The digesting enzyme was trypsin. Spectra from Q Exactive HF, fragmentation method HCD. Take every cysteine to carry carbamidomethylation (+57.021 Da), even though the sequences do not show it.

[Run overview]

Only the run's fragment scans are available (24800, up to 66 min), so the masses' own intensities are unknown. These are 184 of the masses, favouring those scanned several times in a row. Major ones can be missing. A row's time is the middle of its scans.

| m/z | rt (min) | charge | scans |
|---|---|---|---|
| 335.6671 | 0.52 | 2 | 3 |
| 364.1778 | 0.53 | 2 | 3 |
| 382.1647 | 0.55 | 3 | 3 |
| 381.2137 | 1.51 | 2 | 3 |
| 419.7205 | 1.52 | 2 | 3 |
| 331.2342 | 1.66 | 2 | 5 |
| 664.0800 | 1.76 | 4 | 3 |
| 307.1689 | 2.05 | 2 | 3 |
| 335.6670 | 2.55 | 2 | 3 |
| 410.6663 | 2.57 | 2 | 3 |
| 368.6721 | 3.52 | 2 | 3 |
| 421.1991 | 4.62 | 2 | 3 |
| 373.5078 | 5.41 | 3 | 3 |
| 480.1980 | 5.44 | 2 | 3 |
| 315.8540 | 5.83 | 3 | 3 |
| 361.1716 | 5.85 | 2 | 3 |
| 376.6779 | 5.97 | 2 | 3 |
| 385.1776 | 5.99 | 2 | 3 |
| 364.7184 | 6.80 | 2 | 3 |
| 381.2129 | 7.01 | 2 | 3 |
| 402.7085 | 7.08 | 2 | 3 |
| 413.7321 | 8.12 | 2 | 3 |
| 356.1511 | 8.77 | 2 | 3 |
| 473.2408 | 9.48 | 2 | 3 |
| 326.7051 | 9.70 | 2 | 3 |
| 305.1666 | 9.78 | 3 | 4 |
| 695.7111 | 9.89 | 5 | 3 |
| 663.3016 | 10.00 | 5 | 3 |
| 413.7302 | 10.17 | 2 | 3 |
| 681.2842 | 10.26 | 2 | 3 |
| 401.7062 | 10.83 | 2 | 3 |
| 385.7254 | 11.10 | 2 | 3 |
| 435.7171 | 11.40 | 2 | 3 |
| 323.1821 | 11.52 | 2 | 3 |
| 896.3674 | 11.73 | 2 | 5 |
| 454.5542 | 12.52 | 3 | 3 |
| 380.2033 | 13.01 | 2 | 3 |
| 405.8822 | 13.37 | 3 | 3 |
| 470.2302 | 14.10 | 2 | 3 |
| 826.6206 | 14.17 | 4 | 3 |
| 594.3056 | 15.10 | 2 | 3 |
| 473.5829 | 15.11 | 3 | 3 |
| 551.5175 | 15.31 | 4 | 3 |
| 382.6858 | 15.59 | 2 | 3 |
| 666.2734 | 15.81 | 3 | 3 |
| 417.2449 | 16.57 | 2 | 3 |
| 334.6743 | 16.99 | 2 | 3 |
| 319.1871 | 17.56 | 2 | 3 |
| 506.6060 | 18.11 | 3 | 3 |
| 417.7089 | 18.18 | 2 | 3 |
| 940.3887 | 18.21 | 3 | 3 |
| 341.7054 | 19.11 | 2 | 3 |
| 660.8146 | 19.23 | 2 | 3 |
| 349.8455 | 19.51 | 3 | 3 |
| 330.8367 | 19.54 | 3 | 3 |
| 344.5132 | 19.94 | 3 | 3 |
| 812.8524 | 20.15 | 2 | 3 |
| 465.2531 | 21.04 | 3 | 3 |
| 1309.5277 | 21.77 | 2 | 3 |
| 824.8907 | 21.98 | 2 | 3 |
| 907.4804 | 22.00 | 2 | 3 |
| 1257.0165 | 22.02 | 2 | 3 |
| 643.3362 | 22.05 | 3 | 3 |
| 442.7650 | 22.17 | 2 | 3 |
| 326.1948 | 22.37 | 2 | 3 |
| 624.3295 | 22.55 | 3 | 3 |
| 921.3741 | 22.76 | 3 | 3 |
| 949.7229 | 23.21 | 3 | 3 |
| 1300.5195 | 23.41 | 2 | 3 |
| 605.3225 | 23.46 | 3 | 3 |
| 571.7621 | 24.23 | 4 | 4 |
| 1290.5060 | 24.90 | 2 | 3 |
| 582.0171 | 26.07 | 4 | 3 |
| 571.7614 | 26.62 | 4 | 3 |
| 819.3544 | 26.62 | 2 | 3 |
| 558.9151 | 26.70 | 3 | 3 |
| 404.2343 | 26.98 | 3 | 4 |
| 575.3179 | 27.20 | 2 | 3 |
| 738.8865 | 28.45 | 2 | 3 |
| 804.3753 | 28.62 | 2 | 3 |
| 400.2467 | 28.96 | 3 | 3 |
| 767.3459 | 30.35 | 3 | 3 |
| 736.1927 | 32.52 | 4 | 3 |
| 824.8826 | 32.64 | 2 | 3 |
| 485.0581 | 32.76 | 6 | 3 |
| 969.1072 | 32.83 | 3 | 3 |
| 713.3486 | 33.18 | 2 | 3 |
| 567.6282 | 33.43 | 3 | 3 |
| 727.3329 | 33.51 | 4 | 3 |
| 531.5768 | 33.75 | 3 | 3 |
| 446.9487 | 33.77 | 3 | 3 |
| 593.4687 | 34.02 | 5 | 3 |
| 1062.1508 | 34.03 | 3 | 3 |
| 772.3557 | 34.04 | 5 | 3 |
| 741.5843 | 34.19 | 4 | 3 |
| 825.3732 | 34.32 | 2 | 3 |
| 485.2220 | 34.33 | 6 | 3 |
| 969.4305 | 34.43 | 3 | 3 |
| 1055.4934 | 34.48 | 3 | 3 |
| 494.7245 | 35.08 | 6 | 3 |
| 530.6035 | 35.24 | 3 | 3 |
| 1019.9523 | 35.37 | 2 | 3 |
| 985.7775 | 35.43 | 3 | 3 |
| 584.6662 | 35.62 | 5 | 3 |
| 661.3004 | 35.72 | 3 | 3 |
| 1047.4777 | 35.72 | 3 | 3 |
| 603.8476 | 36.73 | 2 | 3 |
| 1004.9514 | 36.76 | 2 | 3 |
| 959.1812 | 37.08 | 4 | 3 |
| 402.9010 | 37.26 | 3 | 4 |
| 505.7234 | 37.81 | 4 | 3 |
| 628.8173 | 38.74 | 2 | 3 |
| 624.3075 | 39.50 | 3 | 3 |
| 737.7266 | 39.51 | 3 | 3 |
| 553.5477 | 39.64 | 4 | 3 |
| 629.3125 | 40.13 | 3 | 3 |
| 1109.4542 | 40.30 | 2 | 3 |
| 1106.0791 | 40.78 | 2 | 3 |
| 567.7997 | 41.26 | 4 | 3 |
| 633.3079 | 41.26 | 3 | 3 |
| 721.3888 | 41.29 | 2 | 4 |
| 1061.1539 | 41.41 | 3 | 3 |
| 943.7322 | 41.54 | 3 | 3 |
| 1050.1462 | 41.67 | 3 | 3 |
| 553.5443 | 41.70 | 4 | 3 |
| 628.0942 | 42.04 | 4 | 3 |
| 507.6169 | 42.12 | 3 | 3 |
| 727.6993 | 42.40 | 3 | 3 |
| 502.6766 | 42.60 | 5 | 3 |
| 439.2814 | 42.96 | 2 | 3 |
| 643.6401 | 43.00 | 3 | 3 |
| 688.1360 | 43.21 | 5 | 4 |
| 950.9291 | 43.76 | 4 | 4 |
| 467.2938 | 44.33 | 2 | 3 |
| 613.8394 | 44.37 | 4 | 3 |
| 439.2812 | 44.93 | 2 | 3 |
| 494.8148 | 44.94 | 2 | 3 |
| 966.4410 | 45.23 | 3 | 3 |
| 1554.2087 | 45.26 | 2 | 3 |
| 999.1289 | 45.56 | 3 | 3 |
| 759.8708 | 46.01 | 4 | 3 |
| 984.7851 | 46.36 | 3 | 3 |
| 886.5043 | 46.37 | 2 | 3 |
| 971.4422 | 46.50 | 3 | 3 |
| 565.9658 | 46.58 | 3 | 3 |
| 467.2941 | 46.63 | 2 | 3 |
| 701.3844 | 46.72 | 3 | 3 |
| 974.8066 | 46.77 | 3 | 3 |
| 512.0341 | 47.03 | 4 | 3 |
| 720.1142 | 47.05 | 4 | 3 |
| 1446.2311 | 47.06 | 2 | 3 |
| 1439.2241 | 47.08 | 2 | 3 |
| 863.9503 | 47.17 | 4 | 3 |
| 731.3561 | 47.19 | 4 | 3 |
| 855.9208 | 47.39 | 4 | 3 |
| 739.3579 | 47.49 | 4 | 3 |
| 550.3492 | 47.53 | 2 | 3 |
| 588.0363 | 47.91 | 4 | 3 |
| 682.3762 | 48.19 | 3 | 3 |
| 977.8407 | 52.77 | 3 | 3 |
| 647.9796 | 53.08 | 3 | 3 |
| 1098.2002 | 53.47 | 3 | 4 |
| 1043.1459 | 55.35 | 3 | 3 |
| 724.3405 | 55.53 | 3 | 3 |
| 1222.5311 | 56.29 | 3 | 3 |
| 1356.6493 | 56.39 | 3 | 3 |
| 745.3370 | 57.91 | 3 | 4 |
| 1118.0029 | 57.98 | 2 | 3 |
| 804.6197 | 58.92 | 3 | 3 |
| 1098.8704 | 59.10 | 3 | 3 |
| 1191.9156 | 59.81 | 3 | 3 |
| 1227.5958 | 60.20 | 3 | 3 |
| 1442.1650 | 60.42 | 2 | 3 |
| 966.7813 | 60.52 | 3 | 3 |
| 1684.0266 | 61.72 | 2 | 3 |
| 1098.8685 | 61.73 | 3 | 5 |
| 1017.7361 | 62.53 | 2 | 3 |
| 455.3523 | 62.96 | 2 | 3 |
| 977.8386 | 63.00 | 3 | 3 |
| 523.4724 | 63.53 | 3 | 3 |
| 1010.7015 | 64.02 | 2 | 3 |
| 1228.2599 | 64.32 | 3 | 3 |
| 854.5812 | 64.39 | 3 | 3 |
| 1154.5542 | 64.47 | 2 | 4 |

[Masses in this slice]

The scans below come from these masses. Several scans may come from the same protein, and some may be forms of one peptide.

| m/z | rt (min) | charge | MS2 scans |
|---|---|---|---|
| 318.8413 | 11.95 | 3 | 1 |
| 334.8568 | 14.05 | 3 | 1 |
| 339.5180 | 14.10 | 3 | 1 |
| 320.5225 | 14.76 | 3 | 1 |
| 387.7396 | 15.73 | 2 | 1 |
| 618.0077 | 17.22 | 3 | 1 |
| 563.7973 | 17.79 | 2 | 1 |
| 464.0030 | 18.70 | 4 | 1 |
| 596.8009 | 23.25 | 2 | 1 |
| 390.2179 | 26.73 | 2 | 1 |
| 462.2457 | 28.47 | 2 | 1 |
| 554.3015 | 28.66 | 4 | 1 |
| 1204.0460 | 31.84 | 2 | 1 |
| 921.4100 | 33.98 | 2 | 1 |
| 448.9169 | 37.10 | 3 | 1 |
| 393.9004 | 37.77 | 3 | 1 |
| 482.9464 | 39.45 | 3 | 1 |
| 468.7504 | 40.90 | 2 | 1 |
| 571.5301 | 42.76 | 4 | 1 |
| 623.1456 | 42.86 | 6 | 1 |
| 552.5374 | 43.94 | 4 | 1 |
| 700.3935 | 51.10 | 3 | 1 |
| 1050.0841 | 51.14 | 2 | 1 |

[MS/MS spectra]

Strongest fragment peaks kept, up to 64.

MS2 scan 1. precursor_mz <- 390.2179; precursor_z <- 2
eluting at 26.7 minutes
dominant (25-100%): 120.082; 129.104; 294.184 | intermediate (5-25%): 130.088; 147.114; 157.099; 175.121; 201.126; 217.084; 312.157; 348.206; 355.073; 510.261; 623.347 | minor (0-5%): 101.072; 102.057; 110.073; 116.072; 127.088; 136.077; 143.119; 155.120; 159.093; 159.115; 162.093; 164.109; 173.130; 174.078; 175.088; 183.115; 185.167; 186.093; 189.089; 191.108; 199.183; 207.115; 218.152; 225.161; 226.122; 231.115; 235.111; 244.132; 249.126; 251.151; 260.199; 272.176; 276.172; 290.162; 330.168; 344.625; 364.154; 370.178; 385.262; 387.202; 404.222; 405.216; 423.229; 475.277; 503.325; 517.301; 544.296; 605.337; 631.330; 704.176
Peak assignments:
E immonium	102.057
F immonium	120.082
a(2)	129.104
y(1)-17	130.088
y(1)	147.114
b(2)	157.099
internal IS-28	173.130
internal IS-18	183.115
internal SE-28	189.089
internal IS	201.126
internal SE	217.084
y(2)-18	276.172
y(2)	294.184
internal ISE-18	312.157
internal ISE	330.168
internal SEF	364.154
y(3)-18	405.216
y(3)	423.229
y(4)	510.261
y(5)-18	605.337
y(5)	623.347
Candidate peptides:
1) GVISEFK | about even, 50%
2) GVLSEFK | about even, 50%
Leucine and isoleucine cannot be told apart here.

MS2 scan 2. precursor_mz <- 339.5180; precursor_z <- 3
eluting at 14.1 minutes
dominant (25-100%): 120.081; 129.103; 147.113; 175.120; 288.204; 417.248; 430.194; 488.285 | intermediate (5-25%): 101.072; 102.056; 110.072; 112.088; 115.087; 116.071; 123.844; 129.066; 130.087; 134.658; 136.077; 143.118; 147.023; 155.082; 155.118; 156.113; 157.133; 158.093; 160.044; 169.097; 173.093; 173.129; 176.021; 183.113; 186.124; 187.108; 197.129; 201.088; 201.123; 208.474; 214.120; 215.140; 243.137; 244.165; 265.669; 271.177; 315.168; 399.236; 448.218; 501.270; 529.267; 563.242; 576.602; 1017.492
Peak assignments:
E immonium	102.056
R-17 immonium	112.088
y(1)-17	158.093
b(2)-17	169.097
internal AE-28	173.093
y(1)	175.120
b(2)	186.124
internal AE	201.088
internal EL-28	215.140
internal EL	243.137
y(2)-17	271.177
y(2)	288.204
b(3)	315.168
y(3)-18	399.236
y(3)	417.248
b(4)	430.194
y(4)	488.285
a(5)	501.270
b(5)	529.267
Candidate peptides:
1) KGEDVAELR | almost certain, 99%

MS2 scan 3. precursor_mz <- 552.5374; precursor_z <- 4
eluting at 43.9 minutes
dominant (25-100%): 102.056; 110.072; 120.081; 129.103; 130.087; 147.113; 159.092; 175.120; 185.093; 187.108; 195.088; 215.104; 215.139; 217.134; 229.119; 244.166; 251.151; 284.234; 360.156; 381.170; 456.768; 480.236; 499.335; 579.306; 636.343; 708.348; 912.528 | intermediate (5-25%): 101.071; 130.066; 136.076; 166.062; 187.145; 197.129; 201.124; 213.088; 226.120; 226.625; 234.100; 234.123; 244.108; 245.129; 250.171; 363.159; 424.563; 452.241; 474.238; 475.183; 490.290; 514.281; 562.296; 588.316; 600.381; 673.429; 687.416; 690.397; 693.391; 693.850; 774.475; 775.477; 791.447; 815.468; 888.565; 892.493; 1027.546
Peak assignments:
Q immonium	101.071
E immonium	102.056
H immonium	110.072
F immonium	120.081
W immonium	159.092
y(1)	175.120
internal DP-28	185.093
b(2)	195.088
internal PV	197.129
internal VE-28	201.124
internal DP	213.088
internal PF-28	217.134
internal PQ	226.120
internal VE	229.119
internal GW	244.108
internal PF	245.129
y(4)^2	250.171
internal DPF	360.156
b(3)-18	363.159
b(3)	381.170
y(11)^3	424.563
a(4)	452.241
y(8)^2	456.768
internal DPFD	475.183
b(4)	480.236
y(4)	499.335
y(9)^2	514.281
b(5)	579.306
y(5)	600.381
y(11)^2	636.343
y(6)	687.416
y(12)^2	693.850
b(6)	708.348
y(7)	815.468
y(8)	912.528
y(9)	1027.546
Candidate peptides:
1) HGWVVEIDPFDPQSTPVKR | almost certain, 99%

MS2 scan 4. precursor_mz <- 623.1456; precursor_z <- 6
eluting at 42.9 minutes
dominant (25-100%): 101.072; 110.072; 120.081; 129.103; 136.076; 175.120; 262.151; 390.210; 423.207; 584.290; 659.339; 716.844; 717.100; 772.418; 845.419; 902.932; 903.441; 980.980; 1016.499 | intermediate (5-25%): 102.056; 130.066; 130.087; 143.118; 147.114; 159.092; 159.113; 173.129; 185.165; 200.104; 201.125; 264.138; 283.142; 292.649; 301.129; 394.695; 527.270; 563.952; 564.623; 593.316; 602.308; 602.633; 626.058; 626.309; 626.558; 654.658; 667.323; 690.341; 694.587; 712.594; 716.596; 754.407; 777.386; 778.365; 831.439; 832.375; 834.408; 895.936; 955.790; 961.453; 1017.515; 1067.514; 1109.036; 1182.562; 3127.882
Peak assignments:
Q immonium	101.072
E immonium	102.056
H immonium	110.072
F immonium	120.081
Y immonium	136.076
internal SL-28	173.129
y(1)	175.120
internal AQ	200.104
internal SL	201.125
y(2)	262.151
y(4)^2	264.138
y(5)^2	292.649
internal YH	301.129
y(3)	390.210
y(7)^2	394.695
y(8)^2	423.207
y(4)	527.270
y(15)^3	563.952
y(5)	584.290
b(7)	659.339
y(12)^2	667.323
b(8)-18	754.407
b(8)	772.418
y(23)^3	834.408
y(15)^2	845.419
y(16)^2	902.932
y(16)^2 13C	903.441
y(18)^2	980.980
y(19)^2	1016.499
y(21)^2	1109.036
y(22)^2	1182.562
Candidate peptides:
1) IKGDTGSLVAQYHFGQAGVDSLRPYVEGGFGHQSR | almost certain, 98%

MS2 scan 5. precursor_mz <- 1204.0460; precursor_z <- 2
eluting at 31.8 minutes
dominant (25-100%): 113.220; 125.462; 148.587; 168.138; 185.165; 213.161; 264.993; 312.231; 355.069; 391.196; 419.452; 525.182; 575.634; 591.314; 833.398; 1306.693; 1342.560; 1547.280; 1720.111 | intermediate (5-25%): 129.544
Peak assignments:
a(2)	185.165
b(2)	213.161
b(3)	312.231
y(3)	391.196
y(5)	591.314
Candidate peptides:
1) VIVEGYTDSTGSDSYNQSLSER | highly likely, 90%

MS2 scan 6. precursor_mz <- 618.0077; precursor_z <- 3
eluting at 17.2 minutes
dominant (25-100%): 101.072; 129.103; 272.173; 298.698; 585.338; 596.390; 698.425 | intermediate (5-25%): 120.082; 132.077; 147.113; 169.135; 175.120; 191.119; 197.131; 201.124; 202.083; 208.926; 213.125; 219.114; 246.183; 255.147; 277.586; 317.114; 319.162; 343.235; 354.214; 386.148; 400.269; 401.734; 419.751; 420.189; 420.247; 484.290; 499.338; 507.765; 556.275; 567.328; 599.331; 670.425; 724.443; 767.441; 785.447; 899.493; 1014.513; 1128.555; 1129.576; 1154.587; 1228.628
Peak assignments:
Q immonium	101.072
internal PV-28	169.135
y(1)	175.120
internal PV	197.131
internal VT	201.124
internal SN	202.083
y(2)-17	255.147
y(2)	272.173
y(5)^2	298.698
y(6)-17^2	354.214
y(3)	400.269
y(7)^2	419.751
b(4)	484.290
y(4)	499.338
b(9)^2	507.765
b(10)-17^2	556.275
b(5)-18	567.328
b(5)	585.338
y(5)	596.390
a(6)	670.425
b(6)	698.425
y(6)	724.443
b(7)-18	767.441
b(7)	785.447
b(8)	899.493
b(9)	1014.513
b(10)	1128.555
y(10)	1154.587
Candidate peptides:
1) RVEVTISNDNQPVKPR | almost certain, 99%

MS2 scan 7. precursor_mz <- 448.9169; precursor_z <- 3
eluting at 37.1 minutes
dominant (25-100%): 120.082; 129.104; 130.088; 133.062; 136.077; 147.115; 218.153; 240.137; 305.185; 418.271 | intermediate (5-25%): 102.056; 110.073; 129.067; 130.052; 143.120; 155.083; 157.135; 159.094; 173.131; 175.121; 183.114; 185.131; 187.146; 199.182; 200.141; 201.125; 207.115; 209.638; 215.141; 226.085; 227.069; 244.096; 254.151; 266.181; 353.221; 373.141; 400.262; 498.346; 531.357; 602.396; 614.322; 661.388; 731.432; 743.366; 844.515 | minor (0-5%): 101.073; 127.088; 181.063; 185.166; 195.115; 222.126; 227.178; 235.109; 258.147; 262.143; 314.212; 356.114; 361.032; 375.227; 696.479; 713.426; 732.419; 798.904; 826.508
Peak assignments:
Q immonium	101.073
E immonium	102.056
y(1)-18	129.104
y(1)-17	130.088
y(1)	147.115
internal AL-28	157.135
internal AL	185.131
internal LL-28	199.182
y(2)-18	200.141
y(2)-17	201.125
y(4)^2	209.638
y(2)	218.153
b(2)-18	226.085
b(2)-17	227.069
internal LL	227.178
internal EK-18	240.137
b(2)	244.096
internal EK	258.147
y(5)^2	266.181
y(3)	305.185
internal LLS	314.212
b(3)-17	356.114
b(3)	373.141
y(4)-18	400.262
y(4)	418.271
y(5)	531.357
y(6)	602.396
b(5)	614.322
y(7)-18	713.426
y(7)	731.432
b(6)	743.366
y(8)-18	826.508
y(8)	844.515
Candidate peptides:
1) DQEKLEALLSAK | almost certain, 99%

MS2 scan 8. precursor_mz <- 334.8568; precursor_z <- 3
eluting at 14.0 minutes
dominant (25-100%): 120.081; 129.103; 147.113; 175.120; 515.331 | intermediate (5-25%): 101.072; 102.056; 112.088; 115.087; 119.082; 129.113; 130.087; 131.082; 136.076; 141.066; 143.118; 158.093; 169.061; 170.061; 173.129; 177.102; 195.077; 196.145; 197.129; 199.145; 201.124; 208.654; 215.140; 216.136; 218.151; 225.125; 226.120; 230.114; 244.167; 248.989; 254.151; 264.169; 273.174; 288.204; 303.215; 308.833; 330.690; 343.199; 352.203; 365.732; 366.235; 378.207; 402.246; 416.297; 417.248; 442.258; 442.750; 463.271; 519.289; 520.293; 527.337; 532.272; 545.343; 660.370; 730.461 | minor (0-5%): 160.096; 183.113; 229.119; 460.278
Peak assignments:
Q immonium	101.072
E immonium	102.056
R-17 immonium	112.088
y(1)-18	129.103
R immonium	129.113
y(1)-17	130.087
y(1)	147.113
y(3)^2	208.654
b(2)	230.114
y(4)-18^2	264.169
y(4)^2	273.174
y(2)	303.215
y(5)^2	330.690
b(3)	343.199
y(3)	416.297
y(7)-18^2	442.258
y(7)-17^2	442.750
y(4)-18	527.337
y(4)	545.343
y(5)	660.370
Candidate peptides:
1) TQLDEIRK | almost certain, 99%

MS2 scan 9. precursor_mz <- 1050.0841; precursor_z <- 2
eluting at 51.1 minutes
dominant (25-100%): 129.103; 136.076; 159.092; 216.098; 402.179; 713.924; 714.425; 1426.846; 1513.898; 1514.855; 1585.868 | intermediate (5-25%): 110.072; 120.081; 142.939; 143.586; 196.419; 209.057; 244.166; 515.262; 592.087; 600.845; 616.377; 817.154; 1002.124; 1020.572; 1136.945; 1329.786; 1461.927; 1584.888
Peak assignments:
Y immonium	136.076
W immonium	159.092
b(2)	216.098
b(3)	402.179
b(4)	515.262
y(6)	616.377
y(14)^2	713.924
y(14)^2 13C	714.425
y(10)	1020.572
y(13)	1329.786
y(14)	1426.846
y(15)	1513.898
y(16)	1584.888
Candidate peptides:
1) TNWLASPPLVVAYALAGTVR | highly likely, 90%

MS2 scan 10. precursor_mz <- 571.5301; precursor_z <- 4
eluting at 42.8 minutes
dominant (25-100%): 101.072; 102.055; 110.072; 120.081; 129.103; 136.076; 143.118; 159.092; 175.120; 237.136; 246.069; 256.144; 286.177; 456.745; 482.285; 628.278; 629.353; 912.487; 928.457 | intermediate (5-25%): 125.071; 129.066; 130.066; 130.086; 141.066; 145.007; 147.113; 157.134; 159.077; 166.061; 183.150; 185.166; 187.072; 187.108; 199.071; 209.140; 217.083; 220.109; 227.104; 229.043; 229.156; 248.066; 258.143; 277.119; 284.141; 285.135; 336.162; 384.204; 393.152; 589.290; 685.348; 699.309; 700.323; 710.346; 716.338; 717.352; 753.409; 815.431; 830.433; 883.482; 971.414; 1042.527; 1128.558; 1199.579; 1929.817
Peak assignments:
Q immonium	101.072
E immonium	102.055
H immonium	110.072
F immonium	120.081
internal TG-18	141.066
internal TG	159.077
W immonium	159.092
y(1)	175.120
internal DA	187.072
internal SE-18	199.071
a(2)	209.140
internal SE	217.083
internal EP	227.104
b(2)	237.136
internal PW-28	256.144
internal TGV	258.143
internal FE	277.119
internal PW	284.141
internal HF	285.135
b(3)	384.204
y(7)^2	456.745
y(4)	482.285
b(5)	628.278
y(5)	629.353
b(6)	699.309
y(6)	815.431
y(7)	912.487
y(9)	1128.558
Candidate peptides:
1) VHFEDAQTGVASEPWFGHLR | almost certain, 99%

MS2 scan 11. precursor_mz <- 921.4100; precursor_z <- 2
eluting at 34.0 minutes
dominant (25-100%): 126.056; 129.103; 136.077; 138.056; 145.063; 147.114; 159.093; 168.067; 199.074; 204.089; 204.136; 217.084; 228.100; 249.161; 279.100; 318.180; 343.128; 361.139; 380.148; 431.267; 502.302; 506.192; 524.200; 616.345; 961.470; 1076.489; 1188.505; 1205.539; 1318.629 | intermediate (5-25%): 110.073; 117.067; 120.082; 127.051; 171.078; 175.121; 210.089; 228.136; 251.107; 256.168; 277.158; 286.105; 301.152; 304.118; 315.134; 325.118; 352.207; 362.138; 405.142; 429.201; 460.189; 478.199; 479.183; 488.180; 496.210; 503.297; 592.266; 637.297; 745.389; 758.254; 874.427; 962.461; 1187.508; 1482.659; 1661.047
Peak assignments:
a(2)	117.067
F immonium	120.082
b(2)-18	127.051
y(1)-18	129.103
b(2)	145.063
y(1)	147.114
y(2)	204.136
b(3)-18	228.100
internal STD-18	286.105
y(3)-17	301.152
internal STD	304.118
internal ENA	315.134
y(3)	318.180
b(4)-18	343.128
b(4)	361.139
y(8)-17^2	429.201
y(4)	431.267
y(5)	502.302
y(6)	616.345
y(7)	745.389
y(8)	874.427
Candidate peptides:
1) GSTDFIEDTEENALNGK isolated at M+2 | highly likely, 90%

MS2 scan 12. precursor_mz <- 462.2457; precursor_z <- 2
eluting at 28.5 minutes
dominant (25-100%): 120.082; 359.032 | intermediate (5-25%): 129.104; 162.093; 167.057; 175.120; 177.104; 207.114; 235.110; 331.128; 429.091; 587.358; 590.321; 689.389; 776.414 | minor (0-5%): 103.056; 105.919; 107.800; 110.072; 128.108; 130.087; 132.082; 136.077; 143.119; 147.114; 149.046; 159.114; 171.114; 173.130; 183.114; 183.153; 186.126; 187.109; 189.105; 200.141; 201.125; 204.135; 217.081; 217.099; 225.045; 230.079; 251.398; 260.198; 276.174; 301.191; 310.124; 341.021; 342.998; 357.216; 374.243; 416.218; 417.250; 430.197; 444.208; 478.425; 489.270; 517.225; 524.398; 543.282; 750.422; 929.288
Peak assignments:
F immonium	120.082
y(1)-18	129.104
y(1)-17	130.087
y(1)	147.114
internal SV-28	159.114
internal VT-28	173.130
internal VT-18	183.114
internal SV	187.109
internal VT	201.125
a(2)	207.114
b(2)-18	217.099
internal DN	230.079
b(2)	235.110
y(2)	260.198
internal TDN	331.128
y(3)-17	357.216
y(3)	374.243
internal VTDN	430.197
y(4)	489.270
y(5)	590.321
y(6)	689.389
y(7)	776.414
Candidate peptides:
1) FSVTDNLK | almost certain, 99%

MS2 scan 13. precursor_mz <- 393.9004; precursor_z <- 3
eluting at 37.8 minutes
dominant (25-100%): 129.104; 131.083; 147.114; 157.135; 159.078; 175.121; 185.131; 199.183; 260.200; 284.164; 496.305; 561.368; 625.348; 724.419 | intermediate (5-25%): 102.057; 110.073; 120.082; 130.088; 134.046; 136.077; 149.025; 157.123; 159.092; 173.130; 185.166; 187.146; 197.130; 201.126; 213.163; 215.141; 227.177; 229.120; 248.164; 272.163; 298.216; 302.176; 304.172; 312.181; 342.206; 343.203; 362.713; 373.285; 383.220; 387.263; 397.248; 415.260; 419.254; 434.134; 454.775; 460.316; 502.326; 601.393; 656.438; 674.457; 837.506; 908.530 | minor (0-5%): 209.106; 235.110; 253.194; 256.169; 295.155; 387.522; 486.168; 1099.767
Peak assignments:
E immonium	102.057
H immonium	110.073
a(2)	131.083
b(2)	159.078
y(1)	175.121
internal ALA	256.169
b(3)	272.163
y(2)-17	295.155
internal LAL	298.216
y(5)-18^2	304.172
y(2)	312.181
internal LVE	342.206
b(4)	343.203
y(6)^2	362.713
y(3)	383.220
y(7)^2	419.254
y(8)^2	454.775
y(4)	496.305
y(5)	625.348
y(6)	724.419
y(7)	837.506
Candidate peptides:
1) SALALVELAHR | almost certain, 99%

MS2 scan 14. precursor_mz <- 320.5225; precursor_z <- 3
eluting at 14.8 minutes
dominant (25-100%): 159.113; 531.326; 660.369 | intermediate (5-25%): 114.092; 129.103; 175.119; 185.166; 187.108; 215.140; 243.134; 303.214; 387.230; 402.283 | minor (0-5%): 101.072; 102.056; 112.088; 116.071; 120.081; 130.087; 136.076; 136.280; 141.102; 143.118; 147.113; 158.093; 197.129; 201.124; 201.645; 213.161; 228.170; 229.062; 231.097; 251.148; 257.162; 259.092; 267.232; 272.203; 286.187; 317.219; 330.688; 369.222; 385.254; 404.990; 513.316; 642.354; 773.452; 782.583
Peak assignments:
E immonium	102.056
R-17 immonium	112.088
y(1)-17	158.093
a(2)	159.113
y(1)	175.119
internal VI-28	185.166
b(2)	187.108
y(3)^2	201.645
internal VI	213.161
internal IE-28	215.140
internal VK	228.170
internal EE-28	231.097
internal IE	243.134
y(4)-18^2	257.162
internal EE	259.092
y(2)-17	286.187
y(2)	303.214
y(5)^2	330.688
y(3)-17	385.254
y(6)^2	387.230
y(3)	402.283
y(4)-18	513.316
y(4)	531.326
y(5)-18	642.354
y(5)	660.369
y(6)	773.452
Candidate peptides:
1) SVIEEVKR | almost certain, 99%

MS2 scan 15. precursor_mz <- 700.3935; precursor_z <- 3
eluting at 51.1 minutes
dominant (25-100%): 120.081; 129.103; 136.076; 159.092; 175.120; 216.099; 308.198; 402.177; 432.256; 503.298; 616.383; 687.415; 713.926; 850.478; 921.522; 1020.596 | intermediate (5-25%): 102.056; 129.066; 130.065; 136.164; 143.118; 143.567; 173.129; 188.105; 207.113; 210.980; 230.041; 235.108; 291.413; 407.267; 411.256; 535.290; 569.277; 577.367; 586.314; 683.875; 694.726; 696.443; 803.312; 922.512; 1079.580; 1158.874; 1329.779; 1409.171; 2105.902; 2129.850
The same neutral mass as scan 9, at another charge and at about the same time. Recurring here: that scan's b(2), b(3), y(6), y(13) and y(14)^2.
Peak assignments:
internal AG	129.066
Y immonium	136.076
W immonium	159.092
y(1)	175.120
a(2)	188.105
internal AY-28	207.113
b(2)	216.099
internal AY	235.108
internal PPL	308.198
b(3)	402.177
internal PPLV	407.267
y(4)	432.256
y(5)	503.298
b(5)-17	569.277
y(6)	616.383
y(7)	687.415
parent-17^3	694.726
y(14)^2	713.926
y(8)	850.478
y(9)	921.522
y(10)	1020.596
b(10)	1079.580
y(13)	1329.779
Candidate peptides:
1) TNWLASPPLVVAYALAGTVR | almost certain, 99%

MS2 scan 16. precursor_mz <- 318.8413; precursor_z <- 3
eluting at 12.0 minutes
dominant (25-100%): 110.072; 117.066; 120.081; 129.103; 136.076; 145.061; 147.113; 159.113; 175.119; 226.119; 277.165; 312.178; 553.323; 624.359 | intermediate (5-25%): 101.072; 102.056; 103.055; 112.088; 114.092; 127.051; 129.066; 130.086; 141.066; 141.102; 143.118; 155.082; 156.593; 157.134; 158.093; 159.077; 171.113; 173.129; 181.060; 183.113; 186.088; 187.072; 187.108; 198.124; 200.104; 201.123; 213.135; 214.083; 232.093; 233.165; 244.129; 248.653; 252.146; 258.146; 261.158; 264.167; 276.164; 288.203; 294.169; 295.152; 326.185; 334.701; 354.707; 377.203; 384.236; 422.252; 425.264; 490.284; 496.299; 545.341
Peak assignments:
internal AG-28	101.072
H immonium	110.072
R-17 immonium	112.088
a(2)	117.066
b(2)-18	127.051
internal AG	129.066
internal VA-28	143.118
b(2)	145.061
y(2)^2	156.593
y(1)-17	158.093
internal SV-28	159.113
internal VA	171.113
y(1)	175.119
internal SV	187.108
internal AGA	200.104
y(3)^2	213.135
b(3)-18	214.083
internal GSV-18	226.119
b(3)	232.093
internal GSV	244.129
y(4)^2	248.653
internal SVA	258.146
y(5)^2	277.165
y(2)-18	294.169
y(2)-17	295.152
y(2)	312.178
y(3)	425.264
y(4)	496.299
y(5)	553.323
y(6)	624.359
Candidate peptides:
1) SGSVAGALHR | almost certain, 99%

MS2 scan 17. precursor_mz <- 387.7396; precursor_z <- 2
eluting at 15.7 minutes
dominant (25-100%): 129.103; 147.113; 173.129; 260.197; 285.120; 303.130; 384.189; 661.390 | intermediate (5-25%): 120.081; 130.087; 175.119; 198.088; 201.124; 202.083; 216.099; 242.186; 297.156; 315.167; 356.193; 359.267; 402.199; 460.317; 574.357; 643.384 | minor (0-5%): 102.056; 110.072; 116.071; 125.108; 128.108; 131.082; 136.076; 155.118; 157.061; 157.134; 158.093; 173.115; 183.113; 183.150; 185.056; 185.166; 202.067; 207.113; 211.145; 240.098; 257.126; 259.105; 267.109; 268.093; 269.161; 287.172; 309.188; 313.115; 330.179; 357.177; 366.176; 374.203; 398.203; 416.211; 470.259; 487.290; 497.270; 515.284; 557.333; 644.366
Peak assignments:
y(1)-18	129.103
y(1)-17	130.087
y(1)	147.113
a(2)	173.129
b(2)-18	183.113
internal NT-18	198.088
b(2)	201.124
internal SN	202.083
internal NT	216.099
y(2)-18	242.186
y(2)	260.197
internal SNT-18	285.120
a(3)	287.172
b(3)-18	297.156
internal SNT	303.130
b(3)	315.167
y(3)	359.267
b(4)-18	398.203
internal SNTV	402.199
b(4)	416.211
y(4)	460.317
a(5)	487.290
b(5)-18	497.270
b(5)	515.284
y(5)-17	557.333
y(5)	574.357
y(6)-18	643.384
y(6)-17	644.366
y(6)	661.390
Candidate peptides:
1) ISNTVLK | almost certain, 98%

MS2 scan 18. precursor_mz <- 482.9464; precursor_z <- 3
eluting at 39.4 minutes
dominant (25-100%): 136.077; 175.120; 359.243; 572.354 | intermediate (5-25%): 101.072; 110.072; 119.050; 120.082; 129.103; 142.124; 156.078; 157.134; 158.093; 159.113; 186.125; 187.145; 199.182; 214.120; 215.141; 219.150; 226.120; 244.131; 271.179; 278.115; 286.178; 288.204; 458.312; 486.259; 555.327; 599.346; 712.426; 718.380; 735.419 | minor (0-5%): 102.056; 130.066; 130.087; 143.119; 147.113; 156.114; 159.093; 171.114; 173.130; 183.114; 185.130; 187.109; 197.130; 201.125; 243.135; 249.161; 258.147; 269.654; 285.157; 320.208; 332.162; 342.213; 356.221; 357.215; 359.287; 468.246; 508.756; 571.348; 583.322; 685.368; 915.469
Peak assignments:
E immonium	102.056
Y immonium	136.077
internal VA-28	143.119
internal AL-28	157.134
y(1)-17	158.093
internal VA	171.114
y(1)	175.120
internal AL	185.130
internal NV-28	186.125
a(2)	201.125
internal NV	214.120
internal EL-28	215.141
internal EL	243.135
internal DK	244.131
internal KE	258.147
y(2)-17	271.179
internal YN	278.115
internal NVA	285.157
y(2)	288.204
y(3)-17	342.213
internal ELL	356.221
b(3)	357.215
y(3)	359.243
y(4)	458.312
b(4)-18	468.246
b(4)	486.259
y(5)-17	555.327
a(5)	571.348
y(5)	572.354
b(5)	599.346
b(6)	712.426
y(6)	735.419
Candidate peptides:
1) LDKELLYNVALR | almost certain, 99%

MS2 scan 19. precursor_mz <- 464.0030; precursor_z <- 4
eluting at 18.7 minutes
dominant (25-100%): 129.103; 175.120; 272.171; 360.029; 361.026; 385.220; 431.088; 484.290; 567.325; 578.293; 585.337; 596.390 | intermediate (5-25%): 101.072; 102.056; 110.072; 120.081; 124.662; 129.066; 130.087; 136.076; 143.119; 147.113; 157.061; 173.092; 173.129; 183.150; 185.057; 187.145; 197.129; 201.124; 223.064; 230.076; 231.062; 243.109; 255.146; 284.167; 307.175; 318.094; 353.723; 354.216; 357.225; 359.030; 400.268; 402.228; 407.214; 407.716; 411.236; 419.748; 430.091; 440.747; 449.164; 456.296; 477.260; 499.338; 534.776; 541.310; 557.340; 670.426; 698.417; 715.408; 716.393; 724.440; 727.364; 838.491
Against scan 6, the neutral mass is about 0.98 Da heavier. The peaks in common include that scan's b(6), y(1), y(2), y(3), y(4), y(5), y(6) and y(7)^2.
Peak assignments:
Q immonium	101.072
E immonium	102.056
internal VT-28	173.129
y(1)	175.120
internal PV	197.129
internal VT	201.124
internal DN	230.076
internal N(deam)D	231.062
internal NQ	243.109
y(2)-17	255.146
y(2)	272.171
b(5)-18^2	284.167
internal SN(deam)D	318.094
y(6)-17^2	354.216
a(3)	357.225
b(3)	385.220
y(3)	400.268
y(7)-17^2	411.236
y(7)^2	419.748
a(4)	456.296
y(8)^2	477.260
b(4)	484.290
y(4)	499.338
y(9)^2	534.776
a(5)	557.340
b(5)-18	567.325
y(10)^2	578.293
b(5)	585.337
y(5)	596.390
a(6)	670.426
b(6)	698.417
y(6)	724.440
b(13)^2	727.364
y(7)	838.491
Candidate peptides:
1) RVEVTISN(deam)DNQPVKPR | almost certain, 99%

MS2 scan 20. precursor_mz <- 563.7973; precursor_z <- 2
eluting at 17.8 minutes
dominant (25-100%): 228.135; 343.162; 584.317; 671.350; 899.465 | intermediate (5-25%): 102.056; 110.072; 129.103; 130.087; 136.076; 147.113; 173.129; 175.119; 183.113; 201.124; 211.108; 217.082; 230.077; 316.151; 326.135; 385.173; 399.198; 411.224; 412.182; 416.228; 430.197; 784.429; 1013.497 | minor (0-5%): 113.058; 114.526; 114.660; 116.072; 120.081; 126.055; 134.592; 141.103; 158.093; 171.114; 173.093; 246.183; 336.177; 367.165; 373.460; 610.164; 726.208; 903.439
Peak assignments:
y(1)-17	158.093
internal LS-28	173.129
y(1)	175.119
internal LS-18	183.113
internal LS	201.124
b(2)-17	211.108
b(2)	228.135
internal ND	230.077
internal DLS	316.151
b(3)-17	326.135
y(7)^2	336.177
b(3)	343.162
y(4)-17	399.198
y(4)	416.228
internal NDLS	430.197
y(6)	584.317
y(7)	671.350
y(8)	784.429
y(9)	899.465
y(10)	1013.497
Candidate peptides:
1) LNDLSPAPGSR | almost certain, 99%

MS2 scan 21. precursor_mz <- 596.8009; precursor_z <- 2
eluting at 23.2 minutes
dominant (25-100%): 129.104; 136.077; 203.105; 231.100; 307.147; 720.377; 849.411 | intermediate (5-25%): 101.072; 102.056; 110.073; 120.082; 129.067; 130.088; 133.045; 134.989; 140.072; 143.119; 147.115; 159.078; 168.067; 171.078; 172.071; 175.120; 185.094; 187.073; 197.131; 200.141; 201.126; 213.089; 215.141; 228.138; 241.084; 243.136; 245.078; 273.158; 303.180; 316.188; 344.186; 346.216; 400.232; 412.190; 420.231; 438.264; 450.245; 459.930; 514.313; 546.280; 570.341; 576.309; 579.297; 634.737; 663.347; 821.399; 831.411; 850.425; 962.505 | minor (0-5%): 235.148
Peak assignments:
E immonium	102.056
y(1)-18	129.104
y(1)-17	130.088
C(cam) immonium	133.045
y(1)	147.115
internal EG-28	159.078
internal EG	187.073
a(2)	203.105
b(2)-18	213.089
internal EI-28	215.141
b(2)	231.100
internal EI	243.136
y(2)	307.147
a(3)	316.188
b(3)	344.186
y(3)	420.231
y(10)^2	546.280
y(6)	663.347
y(7)	720.377
y(8)-18	831.411
y(8)	849.411
y(9)	962.505
Candidate peptides:
1) TEIEGSGVLCK | almost certain, 99%

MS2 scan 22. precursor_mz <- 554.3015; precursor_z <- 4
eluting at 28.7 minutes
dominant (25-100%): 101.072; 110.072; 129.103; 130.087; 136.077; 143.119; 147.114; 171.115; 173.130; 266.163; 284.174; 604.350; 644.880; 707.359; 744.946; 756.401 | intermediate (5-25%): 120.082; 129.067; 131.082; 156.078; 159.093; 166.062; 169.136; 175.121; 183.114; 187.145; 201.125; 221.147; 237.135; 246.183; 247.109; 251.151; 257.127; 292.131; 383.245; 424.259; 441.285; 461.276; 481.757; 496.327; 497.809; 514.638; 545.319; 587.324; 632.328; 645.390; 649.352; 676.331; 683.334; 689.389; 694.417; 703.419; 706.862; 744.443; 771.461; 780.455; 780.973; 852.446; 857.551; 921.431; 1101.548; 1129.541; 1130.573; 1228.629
Peak assignments:
Q immonium	101.072
H immonium	110.072
y(1)-18	129.103
y(1)-17	130.087
Y immonium	136.077
y(1)	147.114
internal SL-28	173.130
b(2)-17	183.114
internal SL	201.125
b(4)^2	221.147
internal VH	237.135
y(2)-18	266.163
y(2)	284.174
internal QY	292.131
y(3)	383.245
b(4)-17	424.259
b(4)	441.285
y(4)	496.327
b(5)-17	587.324
b(5)	604.350
y(11)^2	649.352
b(6)	703.419
y(12)^2	706.862
y(12)^2 13C	707.359
y(13)^2	756.401
Candidate peptides:
1) KALQYVVDNDRDSLTIVHK | almost certain, 99%

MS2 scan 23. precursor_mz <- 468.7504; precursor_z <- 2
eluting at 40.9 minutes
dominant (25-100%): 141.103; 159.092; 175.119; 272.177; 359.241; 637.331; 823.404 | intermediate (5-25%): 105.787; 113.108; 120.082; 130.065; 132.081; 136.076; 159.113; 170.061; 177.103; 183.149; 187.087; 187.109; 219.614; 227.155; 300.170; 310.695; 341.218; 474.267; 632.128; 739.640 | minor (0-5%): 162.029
Peak assignments:
Y immonium	136.076
W immonium	159.092
y(1)	175.119
a(2)	272.177
b(2)	300.170
y(3)	359.241
y(4)	474.267
y(5)	637.331
y(6)	823.404
Candidate peptides:
1) IWYDALR | almost certain, 99%

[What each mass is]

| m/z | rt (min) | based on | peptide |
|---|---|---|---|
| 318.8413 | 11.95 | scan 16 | SGSVAGALHR |
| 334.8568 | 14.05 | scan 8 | TQLDEIRK |
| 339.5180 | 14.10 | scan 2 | KGEDVAELR |
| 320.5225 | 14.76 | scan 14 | SVIEEVKR |
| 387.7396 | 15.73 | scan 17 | ISNTVLK |
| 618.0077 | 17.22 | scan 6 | RVEVTISNDNQPVKPR |
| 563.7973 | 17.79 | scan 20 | LNDLSPAPGSR |
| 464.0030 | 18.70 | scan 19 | RVEVTISN(deam)DNQPVKPR |
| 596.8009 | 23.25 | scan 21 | TEIEGSGVLCK |
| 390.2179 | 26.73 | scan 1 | GVISEFK (I or L uncertain) |
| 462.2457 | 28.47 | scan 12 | FSVTDNLK |
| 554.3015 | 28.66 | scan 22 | KALQYVVDNDRDSLTIVHK |
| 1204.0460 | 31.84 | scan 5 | VIVEGYTDSTGSDSYNQSLSER |
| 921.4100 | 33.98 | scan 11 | GSTDFIEDTEENALNGK isolated at M+2 |
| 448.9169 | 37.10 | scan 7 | DQEKLEALLSAK |
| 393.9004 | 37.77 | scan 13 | SALALVELAHR |
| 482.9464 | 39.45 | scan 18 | LDKELLYNVALR |
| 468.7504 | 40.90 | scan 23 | IWYDALR |
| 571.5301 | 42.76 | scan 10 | VHFEDAQTGVASEPWFGHLR |
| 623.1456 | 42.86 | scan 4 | IKGDTGSLVAQYHFGQAGVDSLRPYVEGGFGHQSR |
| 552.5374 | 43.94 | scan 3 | HGWVVEIDPFDPQSTPVKR |
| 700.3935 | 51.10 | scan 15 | TNWLASPPLVVAYALAGTVR |
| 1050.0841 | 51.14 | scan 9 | TNWLASPPLVVAYALAGTVR |